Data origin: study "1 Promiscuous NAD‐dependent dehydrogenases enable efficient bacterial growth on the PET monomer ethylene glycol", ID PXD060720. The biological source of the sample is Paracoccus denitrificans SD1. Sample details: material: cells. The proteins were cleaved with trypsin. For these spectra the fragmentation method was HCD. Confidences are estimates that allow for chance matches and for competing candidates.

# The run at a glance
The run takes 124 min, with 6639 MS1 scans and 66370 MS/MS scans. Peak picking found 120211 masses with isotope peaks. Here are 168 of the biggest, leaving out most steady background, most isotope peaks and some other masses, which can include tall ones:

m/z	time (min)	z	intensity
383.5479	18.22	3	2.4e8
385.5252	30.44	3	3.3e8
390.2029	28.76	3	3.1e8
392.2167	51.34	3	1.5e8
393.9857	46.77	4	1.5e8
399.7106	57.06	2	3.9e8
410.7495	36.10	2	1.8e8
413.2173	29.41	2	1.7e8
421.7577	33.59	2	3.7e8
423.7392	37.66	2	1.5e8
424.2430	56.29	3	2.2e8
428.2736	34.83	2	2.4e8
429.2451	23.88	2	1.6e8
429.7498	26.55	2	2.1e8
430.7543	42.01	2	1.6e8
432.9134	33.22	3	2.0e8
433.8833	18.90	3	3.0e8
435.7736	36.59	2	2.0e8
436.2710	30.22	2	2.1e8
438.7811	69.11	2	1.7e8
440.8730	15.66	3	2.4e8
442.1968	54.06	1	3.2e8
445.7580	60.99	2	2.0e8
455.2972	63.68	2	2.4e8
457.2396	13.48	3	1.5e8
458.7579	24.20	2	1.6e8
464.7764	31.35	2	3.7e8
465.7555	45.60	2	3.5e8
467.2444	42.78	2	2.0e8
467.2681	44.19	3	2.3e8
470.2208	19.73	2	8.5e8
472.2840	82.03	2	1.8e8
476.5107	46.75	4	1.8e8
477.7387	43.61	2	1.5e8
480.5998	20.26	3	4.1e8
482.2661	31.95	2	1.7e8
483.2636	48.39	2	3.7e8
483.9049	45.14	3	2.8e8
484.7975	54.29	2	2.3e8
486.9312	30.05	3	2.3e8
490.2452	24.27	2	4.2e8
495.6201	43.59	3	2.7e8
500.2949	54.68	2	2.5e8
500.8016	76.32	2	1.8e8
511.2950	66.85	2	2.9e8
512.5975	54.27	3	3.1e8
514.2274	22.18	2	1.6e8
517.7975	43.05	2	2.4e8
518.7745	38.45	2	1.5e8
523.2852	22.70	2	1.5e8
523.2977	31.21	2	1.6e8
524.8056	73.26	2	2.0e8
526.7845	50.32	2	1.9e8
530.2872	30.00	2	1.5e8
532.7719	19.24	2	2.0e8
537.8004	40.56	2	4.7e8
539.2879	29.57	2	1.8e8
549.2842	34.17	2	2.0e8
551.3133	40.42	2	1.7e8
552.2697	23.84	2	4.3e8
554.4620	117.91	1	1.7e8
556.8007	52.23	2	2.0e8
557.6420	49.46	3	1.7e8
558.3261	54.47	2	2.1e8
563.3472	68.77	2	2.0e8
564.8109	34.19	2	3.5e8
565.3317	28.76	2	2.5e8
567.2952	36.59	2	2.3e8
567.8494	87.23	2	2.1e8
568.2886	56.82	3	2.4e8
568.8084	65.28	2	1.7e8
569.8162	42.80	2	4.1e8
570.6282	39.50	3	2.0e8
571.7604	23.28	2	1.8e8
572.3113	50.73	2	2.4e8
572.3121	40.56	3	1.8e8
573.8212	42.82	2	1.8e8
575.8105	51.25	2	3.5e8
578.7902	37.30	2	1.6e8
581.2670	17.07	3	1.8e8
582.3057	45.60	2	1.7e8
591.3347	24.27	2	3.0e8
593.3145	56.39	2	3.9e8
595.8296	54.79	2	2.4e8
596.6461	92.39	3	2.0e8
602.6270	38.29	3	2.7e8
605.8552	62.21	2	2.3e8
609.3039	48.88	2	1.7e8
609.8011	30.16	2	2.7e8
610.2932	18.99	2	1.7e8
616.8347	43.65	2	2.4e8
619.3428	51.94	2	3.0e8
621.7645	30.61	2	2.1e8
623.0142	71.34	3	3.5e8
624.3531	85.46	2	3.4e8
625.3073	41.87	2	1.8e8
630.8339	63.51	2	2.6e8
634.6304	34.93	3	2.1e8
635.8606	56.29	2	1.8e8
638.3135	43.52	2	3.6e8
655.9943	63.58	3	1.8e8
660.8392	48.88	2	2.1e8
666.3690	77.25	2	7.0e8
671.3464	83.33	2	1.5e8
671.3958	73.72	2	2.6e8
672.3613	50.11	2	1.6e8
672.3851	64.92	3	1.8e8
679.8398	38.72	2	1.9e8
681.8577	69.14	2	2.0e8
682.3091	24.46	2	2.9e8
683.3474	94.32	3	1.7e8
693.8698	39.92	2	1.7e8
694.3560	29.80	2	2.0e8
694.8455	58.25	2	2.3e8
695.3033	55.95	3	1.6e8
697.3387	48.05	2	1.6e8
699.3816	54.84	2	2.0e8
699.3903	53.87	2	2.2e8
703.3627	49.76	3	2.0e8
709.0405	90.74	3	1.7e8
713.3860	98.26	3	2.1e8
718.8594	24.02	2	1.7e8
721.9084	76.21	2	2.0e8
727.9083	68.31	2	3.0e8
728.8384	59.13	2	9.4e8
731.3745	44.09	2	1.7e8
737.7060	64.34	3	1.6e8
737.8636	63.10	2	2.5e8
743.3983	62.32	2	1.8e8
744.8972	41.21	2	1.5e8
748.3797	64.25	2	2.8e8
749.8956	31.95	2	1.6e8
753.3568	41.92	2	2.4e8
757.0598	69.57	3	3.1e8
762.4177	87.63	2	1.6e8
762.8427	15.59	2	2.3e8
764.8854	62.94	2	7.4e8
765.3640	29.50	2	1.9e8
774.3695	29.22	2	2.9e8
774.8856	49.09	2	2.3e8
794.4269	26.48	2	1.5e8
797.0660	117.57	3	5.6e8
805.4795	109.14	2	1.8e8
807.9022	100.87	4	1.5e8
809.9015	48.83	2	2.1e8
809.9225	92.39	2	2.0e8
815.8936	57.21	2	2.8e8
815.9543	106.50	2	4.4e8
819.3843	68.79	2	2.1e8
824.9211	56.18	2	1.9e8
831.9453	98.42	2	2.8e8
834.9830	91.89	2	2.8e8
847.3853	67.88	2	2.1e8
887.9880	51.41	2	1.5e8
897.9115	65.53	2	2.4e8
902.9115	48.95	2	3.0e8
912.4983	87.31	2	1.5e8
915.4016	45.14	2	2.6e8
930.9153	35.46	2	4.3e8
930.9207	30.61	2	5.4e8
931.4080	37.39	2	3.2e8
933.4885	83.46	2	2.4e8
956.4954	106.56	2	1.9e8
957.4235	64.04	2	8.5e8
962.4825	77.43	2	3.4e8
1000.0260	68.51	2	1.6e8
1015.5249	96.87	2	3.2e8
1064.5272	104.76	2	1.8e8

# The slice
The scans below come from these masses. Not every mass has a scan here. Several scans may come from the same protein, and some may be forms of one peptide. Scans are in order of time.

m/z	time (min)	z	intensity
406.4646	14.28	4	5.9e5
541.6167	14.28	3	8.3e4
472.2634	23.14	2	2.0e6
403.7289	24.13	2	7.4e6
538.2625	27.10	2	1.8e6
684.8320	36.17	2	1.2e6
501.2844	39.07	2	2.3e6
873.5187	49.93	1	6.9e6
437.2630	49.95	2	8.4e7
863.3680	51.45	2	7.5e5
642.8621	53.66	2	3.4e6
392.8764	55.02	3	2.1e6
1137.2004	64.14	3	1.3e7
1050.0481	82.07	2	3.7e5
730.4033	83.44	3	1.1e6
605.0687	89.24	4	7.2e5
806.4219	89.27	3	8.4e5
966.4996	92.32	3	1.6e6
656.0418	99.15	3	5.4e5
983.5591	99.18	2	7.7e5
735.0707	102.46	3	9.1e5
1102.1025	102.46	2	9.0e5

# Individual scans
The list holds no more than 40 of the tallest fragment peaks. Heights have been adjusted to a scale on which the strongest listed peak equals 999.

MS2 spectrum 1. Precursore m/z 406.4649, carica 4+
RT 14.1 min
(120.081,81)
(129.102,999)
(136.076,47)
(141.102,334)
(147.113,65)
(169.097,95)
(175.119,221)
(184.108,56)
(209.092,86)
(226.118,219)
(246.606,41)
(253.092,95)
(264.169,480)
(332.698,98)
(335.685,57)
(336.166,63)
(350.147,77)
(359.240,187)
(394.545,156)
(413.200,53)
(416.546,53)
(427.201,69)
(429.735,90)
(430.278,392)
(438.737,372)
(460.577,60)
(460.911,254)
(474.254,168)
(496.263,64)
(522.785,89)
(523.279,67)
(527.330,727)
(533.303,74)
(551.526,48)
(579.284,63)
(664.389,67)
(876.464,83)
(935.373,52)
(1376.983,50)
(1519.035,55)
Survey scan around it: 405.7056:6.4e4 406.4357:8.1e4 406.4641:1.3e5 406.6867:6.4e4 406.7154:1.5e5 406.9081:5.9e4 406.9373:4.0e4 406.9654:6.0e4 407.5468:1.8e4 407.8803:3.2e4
Marked peaks: 175.119 is y1; 359.240 is y3; 430.278 is y4; 527.330 is y5; 264.169 is y5++; 664.389 is y6; 332.698 is y6++; 876.464 is y8; 438.737 is y8++; 474.254 is y9++; 522.785 is y10++; 394.545 is y11+++; 460.577 is y13+++; 579.284 is b5; 226.118 is b6+++; 429.735 is y8-H2O++; 141.102 is int(PA-CO); 169.097 is int(PA); 253.092 is int(DH); 336.166 is int(PTH); 350.147 is int(PDH)
Peptide matches:
#1 DKPTHPAPDHPALAR - 98%
From: Nucleoside triphosphate pyrophosphohydrolase (Pden_1418, A1B1X5)

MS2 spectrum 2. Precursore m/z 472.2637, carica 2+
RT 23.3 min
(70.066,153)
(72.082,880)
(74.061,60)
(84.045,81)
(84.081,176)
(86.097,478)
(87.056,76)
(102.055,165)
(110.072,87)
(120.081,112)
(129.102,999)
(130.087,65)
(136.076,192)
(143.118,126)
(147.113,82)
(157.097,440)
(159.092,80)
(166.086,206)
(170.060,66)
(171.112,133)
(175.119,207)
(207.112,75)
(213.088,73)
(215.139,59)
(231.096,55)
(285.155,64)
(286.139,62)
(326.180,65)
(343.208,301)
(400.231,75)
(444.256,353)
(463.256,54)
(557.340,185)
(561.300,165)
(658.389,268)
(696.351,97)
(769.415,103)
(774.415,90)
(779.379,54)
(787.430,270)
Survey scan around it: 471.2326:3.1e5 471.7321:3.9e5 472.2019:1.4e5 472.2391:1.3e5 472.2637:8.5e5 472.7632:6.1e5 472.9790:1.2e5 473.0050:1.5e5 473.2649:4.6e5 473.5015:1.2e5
Marked peaks: 175.119 is y1; 343.208 is y3; 444.256 is y4; 557.340 is y5; 658.389 is y6; 787.430 is y7; 157.097 is b2; 286.139 is b3; 769.415 is b8; 326.180 is y3-NH3; 129.102 is a2; 463.256 is p-H2O++; 213.088 is int(ET-H2O); 215.139 is int(TL); 231.096 is int(ET); 70.066 is immonium P; 72.082 is immonium V; 74.061 is immonium T; 84.045 is immonium E-H2O; 86.097 is immonium L/I; 102.055 is immonium E
Peptide matches:
#1 GVETLTPAR - 99%
From: Uncharacterized protein (Pden_1983, A1B3I1)

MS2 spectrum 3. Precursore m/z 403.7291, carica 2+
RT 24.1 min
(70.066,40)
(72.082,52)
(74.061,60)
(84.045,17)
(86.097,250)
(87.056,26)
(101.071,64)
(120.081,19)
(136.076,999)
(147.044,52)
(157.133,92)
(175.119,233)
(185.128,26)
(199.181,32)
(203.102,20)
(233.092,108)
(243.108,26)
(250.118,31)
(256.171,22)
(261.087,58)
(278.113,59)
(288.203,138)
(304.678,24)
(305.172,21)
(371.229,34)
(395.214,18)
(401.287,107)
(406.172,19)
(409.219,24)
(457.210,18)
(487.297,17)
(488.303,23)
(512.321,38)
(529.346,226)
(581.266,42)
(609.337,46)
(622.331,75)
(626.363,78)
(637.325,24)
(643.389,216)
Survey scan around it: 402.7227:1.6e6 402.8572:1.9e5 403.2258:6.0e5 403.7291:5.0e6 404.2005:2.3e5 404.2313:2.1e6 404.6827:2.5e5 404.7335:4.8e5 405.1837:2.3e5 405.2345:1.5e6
Marked peaks: 175.119 is y1; 409.219 is y3; 622.331 is y5; 185.128 is b2; 157.133 is a2; 395.214 is p-NH3++; 72.082 is immonium V; 86.097 is immonium L/I; 87.056 is immonium N; 136.076 is immonium Y
Peptide matches:
#1 ALNVYAR - 60%
From: Uncharacterized protein (Pden_1983, A1B3I1), if the peptide is right

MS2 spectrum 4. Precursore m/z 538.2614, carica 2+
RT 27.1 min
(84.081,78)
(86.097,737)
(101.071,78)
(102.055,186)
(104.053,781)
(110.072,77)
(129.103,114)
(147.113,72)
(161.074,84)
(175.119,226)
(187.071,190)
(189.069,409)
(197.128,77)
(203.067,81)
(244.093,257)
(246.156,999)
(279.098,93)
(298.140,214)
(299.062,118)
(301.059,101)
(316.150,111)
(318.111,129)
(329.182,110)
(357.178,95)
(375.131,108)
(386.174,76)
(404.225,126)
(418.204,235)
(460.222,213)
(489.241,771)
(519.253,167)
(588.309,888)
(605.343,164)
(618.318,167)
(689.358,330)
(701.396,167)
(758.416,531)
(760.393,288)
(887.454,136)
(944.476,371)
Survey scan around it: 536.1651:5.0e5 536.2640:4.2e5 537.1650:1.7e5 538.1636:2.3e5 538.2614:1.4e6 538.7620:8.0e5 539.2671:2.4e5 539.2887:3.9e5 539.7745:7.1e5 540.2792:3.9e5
Marked peaks: 175.119 is y1; 246.156 is y2; 418.204 is y4; 489.241 is y5; 588.309 is y6; 701.396 is y7; 758.416 is y8; 887.454 is y9; 944.476 is y10; 189.069 is b2; 318.111 is b3; 375.131 is b4; 161.074 is a2; 187.071 is int(GE); 244.093 is int(GEG); 357.178 is int(GEGL); 86.097 is immonium L/I; 102.055 is immonium E; 104.053 is immonium M
Peptide matches:
#1 MGEGLVAGDAR - 99%
From: Glycine cleavage T protein (Aminomethyl transferase) (Pden_0731, A1AZZ9)
Probable second peptide in the scan: DSLAAVDAASR, charge 2, m/z 538.27; its peaks: 203.067 is b2; 316.150 is b3; 404.225 is y4; 519.253 is y5; 618.318 is y6; 689.358 is y7; 760.393 is y8

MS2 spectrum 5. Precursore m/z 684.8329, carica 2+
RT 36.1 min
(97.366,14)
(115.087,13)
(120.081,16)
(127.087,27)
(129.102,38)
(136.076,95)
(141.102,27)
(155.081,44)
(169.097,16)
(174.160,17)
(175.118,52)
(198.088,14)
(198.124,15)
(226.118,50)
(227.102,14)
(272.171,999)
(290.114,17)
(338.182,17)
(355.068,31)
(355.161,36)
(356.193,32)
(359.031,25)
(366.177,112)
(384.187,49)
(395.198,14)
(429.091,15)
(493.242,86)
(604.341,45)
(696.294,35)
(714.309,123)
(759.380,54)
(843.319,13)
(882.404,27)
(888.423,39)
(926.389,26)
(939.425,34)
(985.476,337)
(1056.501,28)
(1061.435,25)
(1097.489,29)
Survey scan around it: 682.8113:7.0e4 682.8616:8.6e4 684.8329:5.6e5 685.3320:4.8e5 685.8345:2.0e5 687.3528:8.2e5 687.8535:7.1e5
Marked peaks: 175.118 is y1; 272.171 is y2; 759.380 is y7; 888.423 is y8; 985.476 is y9; 493.242 is y9++; 384.187 is b5; 1097.489 is b12; 198.088 is b3-H2O; 366.177 is b5-H2O; 356.193 is a5; 127.087 is int(GP-CO); 141.102 is int(PA-CO); 155.081 is int(GP); 169.097 is int(PA); 226.118 is int(GPA); 227.102 is int(PE); 355.161 is int(APEG)
Peptide matches:
#1 GTGPAPEGAIMDPR - 90%
From: Glycine cleavage T protein (Aminomethyl transferase) (Pden_0731, A1AZZ9)

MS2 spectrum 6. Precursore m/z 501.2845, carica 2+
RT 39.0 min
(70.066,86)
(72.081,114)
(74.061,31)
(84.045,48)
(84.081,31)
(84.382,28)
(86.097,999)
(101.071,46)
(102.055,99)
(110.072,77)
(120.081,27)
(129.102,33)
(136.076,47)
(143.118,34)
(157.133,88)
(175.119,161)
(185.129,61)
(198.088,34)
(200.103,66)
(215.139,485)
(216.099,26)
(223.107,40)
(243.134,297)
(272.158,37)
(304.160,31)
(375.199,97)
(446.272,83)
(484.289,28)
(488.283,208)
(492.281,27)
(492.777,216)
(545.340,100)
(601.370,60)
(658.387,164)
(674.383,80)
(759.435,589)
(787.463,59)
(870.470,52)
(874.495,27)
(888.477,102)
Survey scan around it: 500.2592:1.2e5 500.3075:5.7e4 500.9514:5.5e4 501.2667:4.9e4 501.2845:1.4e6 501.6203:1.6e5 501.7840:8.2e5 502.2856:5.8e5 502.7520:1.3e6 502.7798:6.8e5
Marked peaks: 175.119 is y1; 304.160 is y2; 375.199 is y3; 488.283 is y4; 601.370 is y5; 658.387 is y6; 759.435 is y7; 888.477 is y8; 243.134 is b2; 870.470 is y8-H2O; 215.139 is a2; 492.281 is p-H2O++; 157.133 is int(LA-CO); 185.129 is int(LA); 272.158 is int(TGI); 74.061 is immonium T; 84.045 is immonium E-H2O; 86.097 is immonium L/I; 102.055 is immonium E
Peptide matches:
#1 LETGILAER - 99%
From: Uncharacterized protein (Pden_1983, A1B3I1)

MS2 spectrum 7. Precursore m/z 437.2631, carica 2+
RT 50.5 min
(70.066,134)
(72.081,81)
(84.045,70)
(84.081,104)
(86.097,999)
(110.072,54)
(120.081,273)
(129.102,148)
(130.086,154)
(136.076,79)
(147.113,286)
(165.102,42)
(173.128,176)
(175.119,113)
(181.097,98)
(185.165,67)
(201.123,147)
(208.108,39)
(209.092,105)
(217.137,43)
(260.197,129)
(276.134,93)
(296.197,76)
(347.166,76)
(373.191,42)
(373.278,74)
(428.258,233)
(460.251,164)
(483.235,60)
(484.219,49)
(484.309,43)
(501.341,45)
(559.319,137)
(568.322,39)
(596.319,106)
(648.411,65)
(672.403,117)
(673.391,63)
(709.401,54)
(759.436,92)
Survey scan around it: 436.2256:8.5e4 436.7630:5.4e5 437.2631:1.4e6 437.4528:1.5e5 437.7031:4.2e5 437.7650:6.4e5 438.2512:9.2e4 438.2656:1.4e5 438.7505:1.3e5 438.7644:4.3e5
Marked peaks: 147.113 is y1; 260.197 is y2; 373.278 is y3; 501.341 is y4; 648.411 is y5; 373.191 is b3; 129.102 is y1-H2O; 130.086 is y1-NH3; 484.309 is y4-NH3; 208.108 is b2-H2O; 209.092 is b2-NH3; 483.235 is b4-H2O; 484.219 is b4-NH3; 596.319 is b5-H2O; 709.401 is b6-H2O; 428.258 is p-H2O++; 276.134 is int(FQ); 70.066 is immonium P; 84.045 is immonium Q-NH3; 84.081 is immonium K-NH3; 86.097 is immonium L/I; 120.081 is immonium F
Peptide matches:
#1 QPFQILK - 90%
From: 30S ribosomal protein S1 (Pden_3786, A1B8K8)

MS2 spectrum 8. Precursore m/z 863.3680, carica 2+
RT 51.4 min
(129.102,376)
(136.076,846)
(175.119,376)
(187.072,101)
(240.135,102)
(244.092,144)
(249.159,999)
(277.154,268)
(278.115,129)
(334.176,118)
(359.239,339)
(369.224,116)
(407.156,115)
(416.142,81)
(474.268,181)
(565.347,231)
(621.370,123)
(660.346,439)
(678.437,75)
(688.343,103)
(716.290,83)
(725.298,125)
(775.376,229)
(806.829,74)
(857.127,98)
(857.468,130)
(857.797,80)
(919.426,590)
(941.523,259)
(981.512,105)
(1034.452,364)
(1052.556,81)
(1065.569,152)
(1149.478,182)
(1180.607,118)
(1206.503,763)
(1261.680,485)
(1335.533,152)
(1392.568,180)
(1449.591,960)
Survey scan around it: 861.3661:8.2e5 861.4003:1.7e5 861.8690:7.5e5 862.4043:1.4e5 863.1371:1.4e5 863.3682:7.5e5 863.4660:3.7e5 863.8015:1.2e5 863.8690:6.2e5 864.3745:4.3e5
Marked peaks: 175.119 is y1; 359.239 is y3; 474.268 is y4; 660.346 is y5; 775.376 is y6; 919.426 is y8; 1034.452 is y9; 1149.478 is y10; 1206.503 is y11; 1335.533 is y12; 1392.568 is y13; 1449.591 is y14; 725.298 is y14++; 806.829 is y15++; 277.154 is b2; 334.176 is b3; 716.290 is y14-H2O++; 249.159 is a2; 187.072 is int(GE); 244.092 is int(GGE); 278.115 is int(YGG); 407.156 is int(YGGE); 136.076 is immonium Y
Peptide matches:
#1 LYGGEGDDGSDWDAIR - 99%
From: Glycine cleavage T protein (Aminomethyl transferase) (Pden_0731, A1AZZ9)

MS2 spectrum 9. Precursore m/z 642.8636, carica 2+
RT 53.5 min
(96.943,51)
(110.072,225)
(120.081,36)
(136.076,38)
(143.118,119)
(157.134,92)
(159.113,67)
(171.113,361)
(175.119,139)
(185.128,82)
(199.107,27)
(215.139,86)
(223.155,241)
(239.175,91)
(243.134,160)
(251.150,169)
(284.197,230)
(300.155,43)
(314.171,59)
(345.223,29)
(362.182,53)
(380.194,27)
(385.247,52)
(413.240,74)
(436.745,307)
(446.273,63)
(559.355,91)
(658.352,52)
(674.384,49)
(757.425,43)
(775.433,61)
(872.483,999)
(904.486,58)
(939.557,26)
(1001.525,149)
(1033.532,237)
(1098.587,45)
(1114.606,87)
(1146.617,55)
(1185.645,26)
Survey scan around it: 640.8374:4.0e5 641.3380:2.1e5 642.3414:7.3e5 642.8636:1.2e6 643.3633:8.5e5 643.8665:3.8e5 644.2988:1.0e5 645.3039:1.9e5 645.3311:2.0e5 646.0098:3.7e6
Marked peaks: 175.119 is y1; 345.223 is y3; 446.273 is y4; 559.355 is y5; 674.384 is y6; 775.433 is y7; 872.483 is y8; 436.745 is y8++; 1001.525 is y9; 1114.606 is y10; 1185.645 is y11; 171.113 is b2; 284.197 is b3; 413.240 is b4; 757.425 is y7-H2O; 143.118 is a2; 385.247 is a4; 157.134 is int(AL-CO); 185.128 is int(AL); 199.107 is int(PT); 215.139 is int(LT); 243.134 is int(LE); 314.171 is int(ALE)
Peptide matches:
#1 VALEPTDLTVAR - 99%
From: Glycine cleavage T protein (Aminomethyl transferase) (Pden_0731, A1AZZ9)
Probable second peptide in the scan: HIEFVSLAPDR, charge 2, m/z 642.34; its peaks: 251.150 is b2; 380.194 is b3; 658.352 is y6; 904.486 is y8; 1033.532 is y9; 1146.617 is y10

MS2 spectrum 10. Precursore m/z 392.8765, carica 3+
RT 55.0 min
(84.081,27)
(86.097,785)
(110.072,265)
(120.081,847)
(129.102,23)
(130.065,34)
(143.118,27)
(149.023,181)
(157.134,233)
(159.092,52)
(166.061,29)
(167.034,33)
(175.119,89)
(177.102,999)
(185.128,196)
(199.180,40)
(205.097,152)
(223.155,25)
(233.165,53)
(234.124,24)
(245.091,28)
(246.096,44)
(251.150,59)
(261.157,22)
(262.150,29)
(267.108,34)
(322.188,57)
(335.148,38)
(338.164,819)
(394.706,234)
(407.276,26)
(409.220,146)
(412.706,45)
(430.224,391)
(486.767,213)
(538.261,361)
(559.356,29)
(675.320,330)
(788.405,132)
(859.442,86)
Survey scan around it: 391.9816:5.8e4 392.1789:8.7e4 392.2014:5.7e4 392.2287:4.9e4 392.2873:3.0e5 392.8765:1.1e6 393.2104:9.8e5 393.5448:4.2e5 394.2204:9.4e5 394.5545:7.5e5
Marked peaks: 175.119 is y1; 262.150 is y2; 409.220 is y3; 538.261 is y4; 675.320 is y5; 338.164 is y5++; 788.405 is y6; 394.706 is y6++; 859.442 is y7; 430.224 is y7++; 486.767 is y8++; 205.097 is b2; 177.102 is a2; 157.134 is int(IA-CO); 185.128 is int(IA); 223.155 is int(LH-CO); 233.165 is int(FI-CO); 251.150 is int(LH); 261.157 is int(FI); 267.108 is int(HE); 322.188 is int(ALH); 86.097 is immonium L/I; 110.072 is immonium H; 120.081 is immonium F
Peptide matches:
#1 GFIALHEFSR - 99%
From: Aldehyde dehydrogenase (Pden_1254, A1B1G5)

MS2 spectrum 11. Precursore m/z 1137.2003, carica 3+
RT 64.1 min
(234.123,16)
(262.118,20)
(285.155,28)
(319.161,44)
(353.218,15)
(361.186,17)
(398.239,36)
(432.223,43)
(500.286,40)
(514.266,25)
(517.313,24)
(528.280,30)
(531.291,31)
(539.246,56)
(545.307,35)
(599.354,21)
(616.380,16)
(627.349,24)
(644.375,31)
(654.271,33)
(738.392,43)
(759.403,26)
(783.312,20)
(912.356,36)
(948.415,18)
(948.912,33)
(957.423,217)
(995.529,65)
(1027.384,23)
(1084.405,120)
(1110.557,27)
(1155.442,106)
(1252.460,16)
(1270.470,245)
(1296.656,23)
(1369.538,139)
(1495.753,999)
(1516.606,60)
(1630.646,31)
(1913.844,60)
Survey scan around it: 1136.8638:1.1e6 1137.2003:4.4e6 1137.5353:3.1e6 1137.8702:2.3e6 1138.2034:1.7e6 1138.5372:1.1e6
Marked peaks: none
Peptide matches: not identified

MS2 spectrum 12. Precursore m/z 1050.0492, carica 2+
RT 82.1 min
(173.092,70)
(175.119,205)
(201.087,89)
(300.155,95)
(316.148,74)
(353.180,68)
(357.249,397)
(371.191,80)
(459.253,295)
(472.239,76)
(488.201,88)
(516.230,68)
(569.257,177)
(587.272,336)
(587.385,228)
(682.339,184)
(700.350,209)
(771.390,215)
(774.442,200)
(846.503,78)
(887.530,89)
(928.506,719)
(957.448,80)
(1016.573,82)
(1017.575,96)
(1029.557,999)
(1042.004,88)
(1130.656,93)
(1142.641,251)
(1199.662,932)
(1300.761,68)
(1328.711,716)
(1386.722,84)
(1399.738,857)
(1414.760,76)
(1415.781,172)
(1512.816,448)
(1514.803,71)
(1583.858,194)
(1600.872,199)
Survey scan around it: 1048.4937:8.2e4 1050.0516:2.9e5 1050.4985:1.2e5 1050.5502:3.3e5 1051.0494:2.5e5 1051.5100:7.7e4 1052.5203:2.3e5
Marked peaks: 175.119 is y1; 587.385 is y5; 928.506 is y8; 1029.557 is y9; 1142.641 is y10; 1199.662 is y11; 1328.711 is y12; 1399.738 is y13; 1512.816 is y14; 1583.858 is y15; 201.087 is b2; 300.155 is b3; 516.230 is b5; 587.272 is b6; 700.350 is b7; 771.390 is b8; 957.448 is b10; 569.257 is b6-H2O; 682.339 is b7-H2O; 173.092 is a2; 316.148 is int(VDT); 371.191 is int(LAEG)
Peptide matches:
#1 AEVDTALAEGITPEDLVVTR - 99%
From: Transcriptional regulator, MarR family (Pden_2677, A1B5H0)

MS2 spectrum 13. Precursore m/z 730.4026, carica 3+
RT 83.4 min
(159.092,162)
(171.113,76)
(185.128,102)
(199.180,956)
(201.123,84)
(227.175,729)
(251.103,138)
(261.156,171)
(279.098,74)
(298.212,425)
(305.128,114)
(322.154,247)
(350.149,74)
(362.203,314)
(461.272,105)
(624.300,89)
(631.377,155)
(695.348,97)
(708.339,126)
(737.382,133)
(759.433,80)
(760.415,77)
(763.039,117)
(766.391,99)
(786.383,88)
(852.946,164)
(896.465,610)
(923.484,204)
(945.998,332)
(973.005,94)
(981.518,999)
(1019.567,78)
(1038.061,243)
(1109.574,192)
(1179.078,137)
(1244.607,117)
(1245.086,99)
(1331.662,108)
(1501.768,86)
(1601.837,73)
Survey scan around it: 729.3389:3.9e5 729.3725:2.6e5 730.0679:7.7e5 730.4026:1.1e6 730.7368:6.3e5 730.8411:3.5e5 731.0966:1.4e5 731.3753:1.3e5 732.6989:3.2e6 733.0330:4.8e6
Marked peaks: 261.156 is y2; 362.203 is y3; 461.272 is y4; 631.377 is y6; 759.433 is y7; 852.946 is y15++; 896.465 is y16++; 945.998 is y17++; 981.518 is y18++; 1038.061 is y19++; 227.175 is b2; 298.212 is b3; 973.005 is y18-NH3++; 199.180 is a2; 171.113 is int(AV); 185.128 is int(LA); 201.123 is int(VT)
Peptide matches:
#1 ILAVSGEDRVEFLQGLVTNK isolated at M+1 - 99%
From: Glycine cleavage T protein (Aminomethyl transferase) (Pden_0731, A1AZZ9)

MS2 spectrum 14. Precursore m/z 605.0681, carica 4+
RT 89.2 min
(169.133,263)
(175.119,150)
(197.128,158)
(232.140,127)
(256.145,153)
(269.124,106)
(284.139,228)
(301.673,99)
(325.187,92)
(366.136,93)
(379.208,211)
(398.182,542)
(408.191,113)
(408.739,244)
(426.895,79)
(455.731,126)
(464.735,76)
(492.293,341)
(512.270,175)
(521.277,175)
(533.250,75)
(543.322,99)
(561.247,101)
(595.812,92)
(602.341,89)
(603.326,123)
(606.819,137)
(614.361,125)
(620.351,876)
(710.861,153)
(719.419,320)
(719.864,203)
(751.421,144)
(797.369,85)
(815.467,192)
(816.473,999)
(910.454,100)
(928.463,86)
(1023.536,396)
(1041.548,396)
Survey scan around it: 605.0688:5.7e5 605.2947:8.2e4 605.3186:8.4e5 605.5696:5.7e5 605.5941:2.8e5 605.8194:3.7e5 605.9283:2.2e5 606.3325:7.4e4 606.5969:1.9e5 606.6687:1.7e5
Marked peaks: 175.119 is y1; 232.140 is y2; 379.208 is y3; 492.293 is y4; 620.351 is y5; 719.419 is y6; 816.473 is y7; 408.739 is y7++; 408.191 is b8++; 928.463 is b9; 464.735 is b9++; 1041.548 is b10; 521.277 is b10++; 719.864 is b13++; 603.326 is y5-NH3; 797.369 is b8-H2O; 910.454 is b9-H2O; 455.731 is b9-H2O++; 1023.536 is b10-H2O; 512.270 is b10-H2O++; 710.861 is b13-H2O++; 169.133 is int(PV-CO); 197.128 is int(PV); 256.145 is int(PW-CO); 284.139 is int(PW); 325.187 is int(PVQ); 398.182 is int(PWN); 561.247 is int(PWNY)
Peptide matches:
#1 EPHGVTGHIIPWNYPVQIFGR - 99%
From: Aldehyde dehydrogenase (Pden_1254, A1B1G5)

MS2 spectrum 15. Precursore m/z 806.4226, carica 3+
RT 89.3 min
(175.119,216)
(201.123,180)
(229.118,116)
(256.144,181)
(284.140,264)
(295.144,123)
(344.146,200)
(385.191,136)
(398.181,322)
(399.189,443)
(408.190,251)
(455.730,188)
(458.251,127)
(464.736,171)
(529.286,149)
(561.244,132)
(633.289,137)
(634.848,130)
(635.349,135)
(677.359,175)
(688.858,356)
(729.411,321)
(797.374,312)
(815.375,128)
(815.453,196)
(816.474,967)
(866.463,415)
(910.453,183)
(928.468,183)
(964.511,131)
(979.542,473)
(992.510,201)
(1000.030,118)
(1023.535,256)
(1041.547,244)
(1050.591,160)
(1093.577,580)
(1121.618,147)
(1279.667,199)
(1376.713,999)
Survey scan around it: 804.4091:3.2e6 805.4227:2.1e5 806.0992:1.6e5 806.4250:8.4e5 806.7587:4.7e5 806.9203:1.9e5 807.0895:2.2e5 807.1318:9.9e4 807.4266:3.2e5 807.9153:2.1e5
The same neutral mass as scan 14, in a different charge state and at about the same time. Recurring here: scan 14's b8++, b9, b9++, b10, y1 and y7.
Marked peaks: 175.119 is y1; 816.474 is y7; 979.542 is y8; 1093.577 is y9; 1279.667 is y10; 1376.713 is y11; 688.858 is y11++; 815.375 is b8; 408.190 is b8++; 928.468 is b9; 464.736 is b9++; 1041.547 is b10; 797.374 is b8-H2O; 399.189 is b8-H2O++; 910.453 is b9-H2O; 455.730 is b9-H2O++; 1023.535 is b10-H2O; 201.123 is int(VT); 256.144 is int(PW-CO); 284.140 is int(PW); 398.181 is int(PWN); 561.244 is int(PWNY)
Peptide matches:
#1 EPHGVTGHIIPWNYPVQIFGR - 90%
From: Aldehyde dehydrogenase (Pden_1254, A1B1G5)

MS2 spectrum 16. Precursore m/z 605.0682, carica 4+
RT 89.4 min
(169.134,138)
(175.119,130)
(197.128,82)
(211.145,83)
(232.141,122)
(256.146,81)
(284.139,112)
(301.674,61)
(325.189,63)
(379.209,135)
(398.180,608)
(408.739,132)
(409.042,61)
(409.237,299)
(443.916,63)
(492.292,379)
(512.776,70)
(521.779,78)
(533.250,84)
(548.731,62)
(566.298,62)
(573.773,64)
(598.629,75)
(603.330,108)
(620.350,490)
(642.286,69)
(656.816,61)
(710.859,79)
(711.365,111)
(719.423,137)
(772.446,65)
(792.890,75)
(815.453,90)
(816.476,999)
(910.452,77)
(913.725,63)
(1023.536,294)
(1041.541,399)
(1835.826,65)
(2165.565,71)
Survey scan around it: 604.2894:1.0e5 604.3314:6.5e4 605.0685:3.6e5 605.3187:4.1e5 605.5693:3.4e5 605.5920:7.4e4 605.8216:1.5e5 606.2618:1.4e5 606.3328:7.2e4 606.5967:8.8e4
The same precursor as scan 14 and at about the same time. Recurring here: scan 14's y1, y2, y3, y4, y5, y6, y7 and y7++.
Marked peaks: 175.119 is y1; 232.141 is y2; 379.209 is y3; 492.292 is y4; 620.350 is y5; 719.423 is y6; 816.476 is y7; 408.739 is y7++; 1041.541 is b10; 603.330 is y5-NH3; 910.452 is b9-H2O; 1023.536 is b10-H2O; 710.859 is b13-H2O++; 792.890 is b14-NH3++; 169.134 is int(PV-CO); 197.128 is int(PV); 211.145 is int(IP); 256.146 is int(PW-CO); 284.139 is int(PW); 325.189 is int(PVQ); 398.180 is int(PWN); 711.365 is b13-H2O++ isotope
Peptide matches:
#1 EPHGVTGHIIPWNYPVQIFGR - 90%
From: Aldehyde dehydrogenase (Pden_1254, A1B1G5)

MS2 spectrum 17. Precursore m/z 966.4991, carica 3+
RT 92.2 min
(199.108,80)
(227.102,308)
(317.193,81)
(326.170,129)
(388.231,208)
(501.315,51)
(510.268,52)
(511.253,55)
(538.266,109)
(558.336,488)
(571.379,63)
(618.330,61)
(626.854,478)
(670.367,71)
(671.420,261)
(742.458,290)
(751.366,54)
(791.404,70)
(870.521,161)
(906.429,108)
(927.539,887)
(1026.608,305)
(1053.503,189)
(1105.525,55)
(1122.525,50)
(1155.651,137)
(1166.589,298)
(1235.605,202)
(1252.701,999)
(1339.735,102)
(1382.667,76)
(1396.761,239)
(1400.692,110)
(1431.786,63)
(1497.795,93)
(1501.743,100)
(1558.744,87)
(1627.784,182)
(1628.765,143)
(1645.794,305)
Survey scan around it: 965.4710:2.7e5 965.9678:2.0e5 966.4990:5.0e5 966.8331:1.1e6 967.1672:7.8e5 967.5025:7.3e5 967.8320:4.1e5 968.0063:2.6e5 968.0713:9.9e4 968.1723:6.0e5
Marked peaks: 317.193 is y3; 388.231 is y4; 501.315 is y5; 558.336 is y6; 671.420 is y7; 742.458 is y8; 870.521 is y9; 927.539 is y10; 1026.608 is y11; 1155.651 is y12; 1252.701 is y13; 626.854 is y13++; 1339.735 is y14; 670.367 is y14++; 1396.761 is y15; 1497.795 is y16; 538.266 is b5; 791.404 is b8; 906.429 is b9; 1053.503 is b10; 1166.589 is b11; 1400.692 is b13; 1501.743 is b14; 751.366 is b14++; 1558.744 is b15; 1645.794 is b16; 1235.605 is b12-H2O; 1382.667 is b13-H2O; 1627.784 is b16-H2O; 1105.525 is b22-NH3++; 510.268 is a5; 199.108 is int(PE-CO); 227.102 is int(PE); 326.170 is int(PEV); 511.253 is int(PEVGQ)
Peptide matches:
#1 ALSEHPGVDFISFTGSPEVGQAIGIAAAR - 99%
From: Aldehyde dehydrogenase (Pden_1254, A1B1G5)

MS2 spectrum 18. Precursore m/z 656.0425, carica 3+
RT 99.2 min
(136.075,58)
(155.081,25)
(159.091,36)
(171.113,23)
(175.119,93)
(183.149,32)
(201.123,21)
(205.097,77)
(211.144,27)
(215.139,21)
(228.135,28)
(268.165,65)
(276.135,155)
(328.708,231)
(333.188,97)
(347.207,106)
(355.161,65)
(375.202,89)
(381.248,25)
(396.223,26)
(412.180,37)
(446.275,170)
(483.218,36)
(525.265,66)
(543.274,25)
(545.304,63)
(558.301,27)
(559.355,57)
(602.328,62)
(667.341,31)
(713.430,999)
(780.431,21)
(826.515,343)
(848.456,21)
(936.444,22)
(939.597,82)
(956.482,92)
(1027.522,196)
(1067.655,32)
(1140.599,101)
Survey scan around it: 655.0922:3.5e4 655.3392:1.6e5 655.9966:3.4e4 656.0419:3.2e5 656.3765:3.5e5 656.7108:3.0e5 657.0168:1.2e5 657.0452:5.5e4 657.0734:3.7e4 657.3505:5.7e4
Marked peaks: 175.119 is y1; 333.188 is y3; 446.275 is y4; 559.355 is y5; 328.708 is y6++; 713.430 is y7; 826.515 is y8; 939.597 is y9; 1067.655 is y11; 205.097 is b2; 276.135 is b3; 375.202 is b4; 545.304 is b6; 602.328 is b7; 956.482 is b11; 1027.522 is b12; 1140.599 is b13; 347.207 is a4; 155.081 is int(GP); 171.113 is int(AV); 183.149 is int(PL-CO); 201.123 is int(IS); 211.144 is int(PL); 228.135 is int(GAV); 268.165 is int(LGP); 355.161 is int(GPAE); 381.248 is int(LLGP)
Peptide matches:
#1 FGAVVAGPAEGALLGPLISAR - 99%
From: Aldehyde dehydrogenase (Pden_1254, A1B1G5)

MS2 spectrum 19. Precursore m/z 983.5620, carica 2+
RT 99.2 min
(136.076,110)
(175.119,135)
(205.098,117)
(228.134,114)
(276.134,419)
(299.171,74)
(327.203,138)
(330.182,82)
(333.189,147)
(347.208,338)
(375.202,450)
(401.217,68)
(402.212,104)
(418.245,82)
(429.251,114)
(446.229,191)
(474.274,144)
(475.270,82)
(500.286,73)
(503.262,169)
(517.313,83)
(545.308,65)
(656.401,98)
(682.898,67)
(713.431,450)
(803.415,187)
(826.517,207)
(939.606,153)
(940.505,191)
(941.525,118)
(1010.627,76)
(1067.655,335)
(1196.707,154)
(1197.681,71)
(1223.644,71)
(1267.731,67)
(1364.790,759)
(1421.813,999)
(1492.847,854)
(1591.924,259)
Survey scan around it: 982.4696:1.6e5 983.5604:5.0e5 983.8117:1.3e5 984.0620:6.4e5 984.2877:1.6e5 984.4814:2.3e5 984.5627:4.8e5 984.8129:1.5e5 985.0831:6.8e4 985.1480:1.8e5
Same neutral mass as scan 18, at another charge and at about the same time. Shared peaks include that scan's b4, b6, y1, y3, y7, y8, y9 and y11.
Marked peaks: 175.119 is y1; 333.189 is y3; 656.401 is y6; 713.431 is y7; 826.517 is y8; 939.606 is y9; 1010.627 is y10; 1067.655 is y11; 1196.707 is y12; 1267.731 is y13; 1364.790 is y14; 682.898 is y14++; 1421.813 is y15; 1492.847 is y16; 1591.924 is y17; 205.098 is b2; 276.134 is b3; 375.202 is b4; 474.274 is b5; 545.308 is b6; 429.251 is y4-NH3; 347.208 is a4; 517.313 is a6; 228.134 is int(GAV); 327.203 is int(GAVV)
Peptide matches:
#1 FGAVVAGPAEGALLGPLISAR - 99%
From: Aldehyde dehydrogenase (Pden_1254, A1B1G5)

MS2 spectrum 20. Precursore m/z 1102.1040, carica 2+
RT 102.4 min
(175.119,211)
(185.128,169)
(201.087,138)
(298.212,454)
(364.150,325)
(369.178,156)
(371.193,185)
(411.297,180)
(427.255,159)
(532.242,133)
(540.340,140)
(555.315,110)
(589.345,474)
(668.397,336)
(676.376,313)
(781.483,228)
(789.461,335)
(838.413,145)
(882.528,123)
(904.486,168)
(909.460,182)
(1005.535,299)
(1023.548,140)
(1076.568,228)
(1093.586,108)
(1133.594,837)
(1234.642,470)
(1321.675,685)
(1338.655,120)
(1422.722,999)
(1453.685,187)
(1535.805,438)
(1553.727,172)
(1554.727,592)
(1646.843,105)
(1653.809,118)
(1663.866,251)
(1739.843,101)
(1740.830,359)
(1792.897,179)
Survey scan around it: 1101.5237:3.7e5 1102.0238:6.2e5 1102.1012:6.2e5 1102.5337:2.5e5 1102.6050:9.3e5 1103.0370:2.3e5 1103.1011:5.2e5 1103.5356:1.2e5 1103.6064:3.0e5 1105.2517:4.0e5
Marked peaks: 175.119 is y1; 589.345 is y5; 676.376 is y6; 789.461 is y7; 904.486 is y8; 1005.535 is y9; 1076.568 is y10; 1133.594 is y11; 1234.642 is y12; 1321.675 is y13; 1422.722 is y14; 1535.805 is y15; 1663.866 is y16; 1792.897 is y17; 185.128 is b2; 298.212 is b3; 411.297 is b4; 540.340 is b5; 668.397 is b6; 781.483 is b7; 882.528 is b8; 1646.843 is y16-NH3; 1093.586 is p-NH3++; 371.193 is int(LEQ)
Peptide matches:
#1 ALILEQLTSTGATDLSPFAVR - 99%
From: Uncharacterized protein (Pden_1983, A1B3I1)

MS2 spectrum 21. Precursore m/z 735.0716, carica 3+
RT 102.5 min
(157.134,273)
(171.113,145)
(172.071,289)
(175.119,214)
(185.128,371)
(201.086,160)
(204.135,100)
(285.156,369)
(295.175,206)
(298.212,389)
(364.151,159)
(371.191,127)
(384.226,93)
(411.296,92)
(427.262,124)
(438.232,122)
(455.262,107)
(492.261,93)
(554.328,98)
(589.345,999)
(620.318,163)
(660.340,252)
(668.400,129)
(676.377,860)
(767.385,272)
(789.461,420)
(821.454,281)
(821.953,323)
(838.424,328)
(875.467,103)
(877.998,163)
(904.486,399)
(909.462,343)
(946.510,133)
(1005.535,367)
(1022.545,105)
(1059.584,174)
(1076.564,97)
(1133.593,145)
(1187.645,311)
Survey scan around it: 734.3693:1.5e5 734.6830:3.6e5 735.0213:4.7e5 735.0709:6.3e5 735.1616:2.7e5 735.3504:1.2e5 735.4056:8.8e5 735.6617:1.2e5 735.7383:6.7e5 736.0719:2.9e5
The same neutral mass as scan 20, in a different charge state and at about the same time. Recurring here: scan 20's y1, y5, y6, y7, y8, y9, y10 and y11.
Marked peaks: 175.119 is y1; 589.345 is y5; 295.175 is y5++; 676.377 is y6; 789.461 is y7; 904.486 is y8; 1005.535 is y9; 1076.564 is y10; 1133.593 is y11; 185.128 is b2; 298.212 is b3; 411.296 is b4; 668.400 is b6; 157.134 is a2; 171.113 is int(AV); 371.191 is int(LEQ)
Peptide matches:
#1 ALILEQLTSTGATDLSPFAVR - 99%
From: Uncharacterized protein (Pden_1983, A1B3I1)

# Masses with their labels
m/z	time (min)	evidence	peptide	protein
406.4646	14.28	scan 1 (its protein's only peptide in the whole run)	DKPTHPAPDHPALAR	Nucleoside triphosphate pyrophosphohydrolase (A1B1X5) (rests on one peptide)
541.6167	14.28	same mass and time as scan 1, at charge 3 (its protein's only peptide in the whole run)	DKPTHPAPDHPALAR	Nucleoside triphosphate pyrophosphohydrolase (A1B1X5) (rests on one peptide)
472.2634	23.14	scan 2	GVETLTPAR	Uncharacterized protein (A1B3I1)
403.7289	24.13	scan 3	ALNVYAR (uncertain)	Uncharacterized protein (A1B3I1), if the peptide is right
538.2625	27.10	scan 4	MGEGLVAGDAR	Glycine cleavage T protein (Aminomethyl transferase) (A1AZZ9)
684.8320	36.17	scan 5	GTGPAPEGAIMDPR	Glycine cleavage T protein (Aminomethyl transferase) (A1AZZ9)
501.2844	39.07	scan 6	LETGILAER	Uncharacterized protein (A1B3I1)
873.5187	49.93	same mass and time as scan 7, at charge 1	QPFQILK	30S ribosomal protein S1 (A1B8K8)
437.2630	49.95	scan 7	QPFQILK	30S ribosomal protein S1 (A1B8K8)
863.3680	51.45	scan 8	LYGGEGDDGSDWDAIR	Glycine cleavage T protein (Aminomethyl transferase) (A1AZZ9)
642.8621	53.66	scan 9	VALEPTDLTVAR	Glycine cleavage T protein (Aminomethyl transferase) (A1AZZ9)
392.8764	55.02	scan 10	GFIALHEFSR	Aldehyde dehydrogenase (A1B1G5)
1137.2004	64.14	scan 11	unlabelled	-
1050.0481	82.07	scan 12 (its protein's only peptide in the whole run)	AEVDTALAEGITPEDLVVTR	Transcriptional regulator, MarR family (A1B5H0) (rests on one peptide)
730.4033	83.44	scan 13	ILAVSGEDRVEFLQGLVTNK isolated at M+1	Glycine cleavage T protein (Aminomethyl transferase) (A1AZZ9)
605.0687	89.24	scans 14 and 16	EPHGVTGHIIPWNYPVQIFGR	Aldehyde dehydrogenase (A1B1G5)
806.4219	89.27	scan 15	EPHGVTGHIIPWNYPVQIFGR	Aldehyde dehydrogenase (A1B1G5)
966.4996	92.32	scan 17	ALSEHPGVDFISFTGSPEVGQAIGIAAAR	Aldehyde dehydrogenase (A1B1G5)
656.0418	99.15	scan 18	FGAVVAGPAEGALLGPLISAR	Aldehyde dehydrogenase (A1B1G5)
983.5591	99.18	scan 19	FGAVVAGPAEGALLGPLISAR	Aldehyde dehydrogenase (A1B1G5)
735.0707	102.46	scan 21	ALILEQLTSTGATDLSPFAVR	Uncharacterized protein (A1B3I1)
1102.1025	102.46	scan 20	ALILEQLTSTGATDLSPFAVR	Uncharacterized protein (A1B3I1)

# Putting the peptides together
- Scans 2, 6, 20 and 21: 3 peptides of Uncharacterized protein (Pden_1983, A1B3I1). These scans cover residues 32-40, 123-143 and 176-184 of its 266 residues. Scan 3 may belong here too.
- Scans 4, 5, 8, 9 and 13: 5 peptides of Glycine cleavage T protein (Aminomethyl transferase) (Pden_0731, A1AZZ9). These scans cover residues 4-23, 78-103, 111-126 and 225-235 of its 238 residues.
- Scans 10, 14, 15, 16, 17, 18 and 19: 4 peptides of Aldehyde dehydrogenase (Pden_1254, A1B1G5). These scans cover residues 144-164, 218-246, 312-332 and 463-472 of its 481 residues.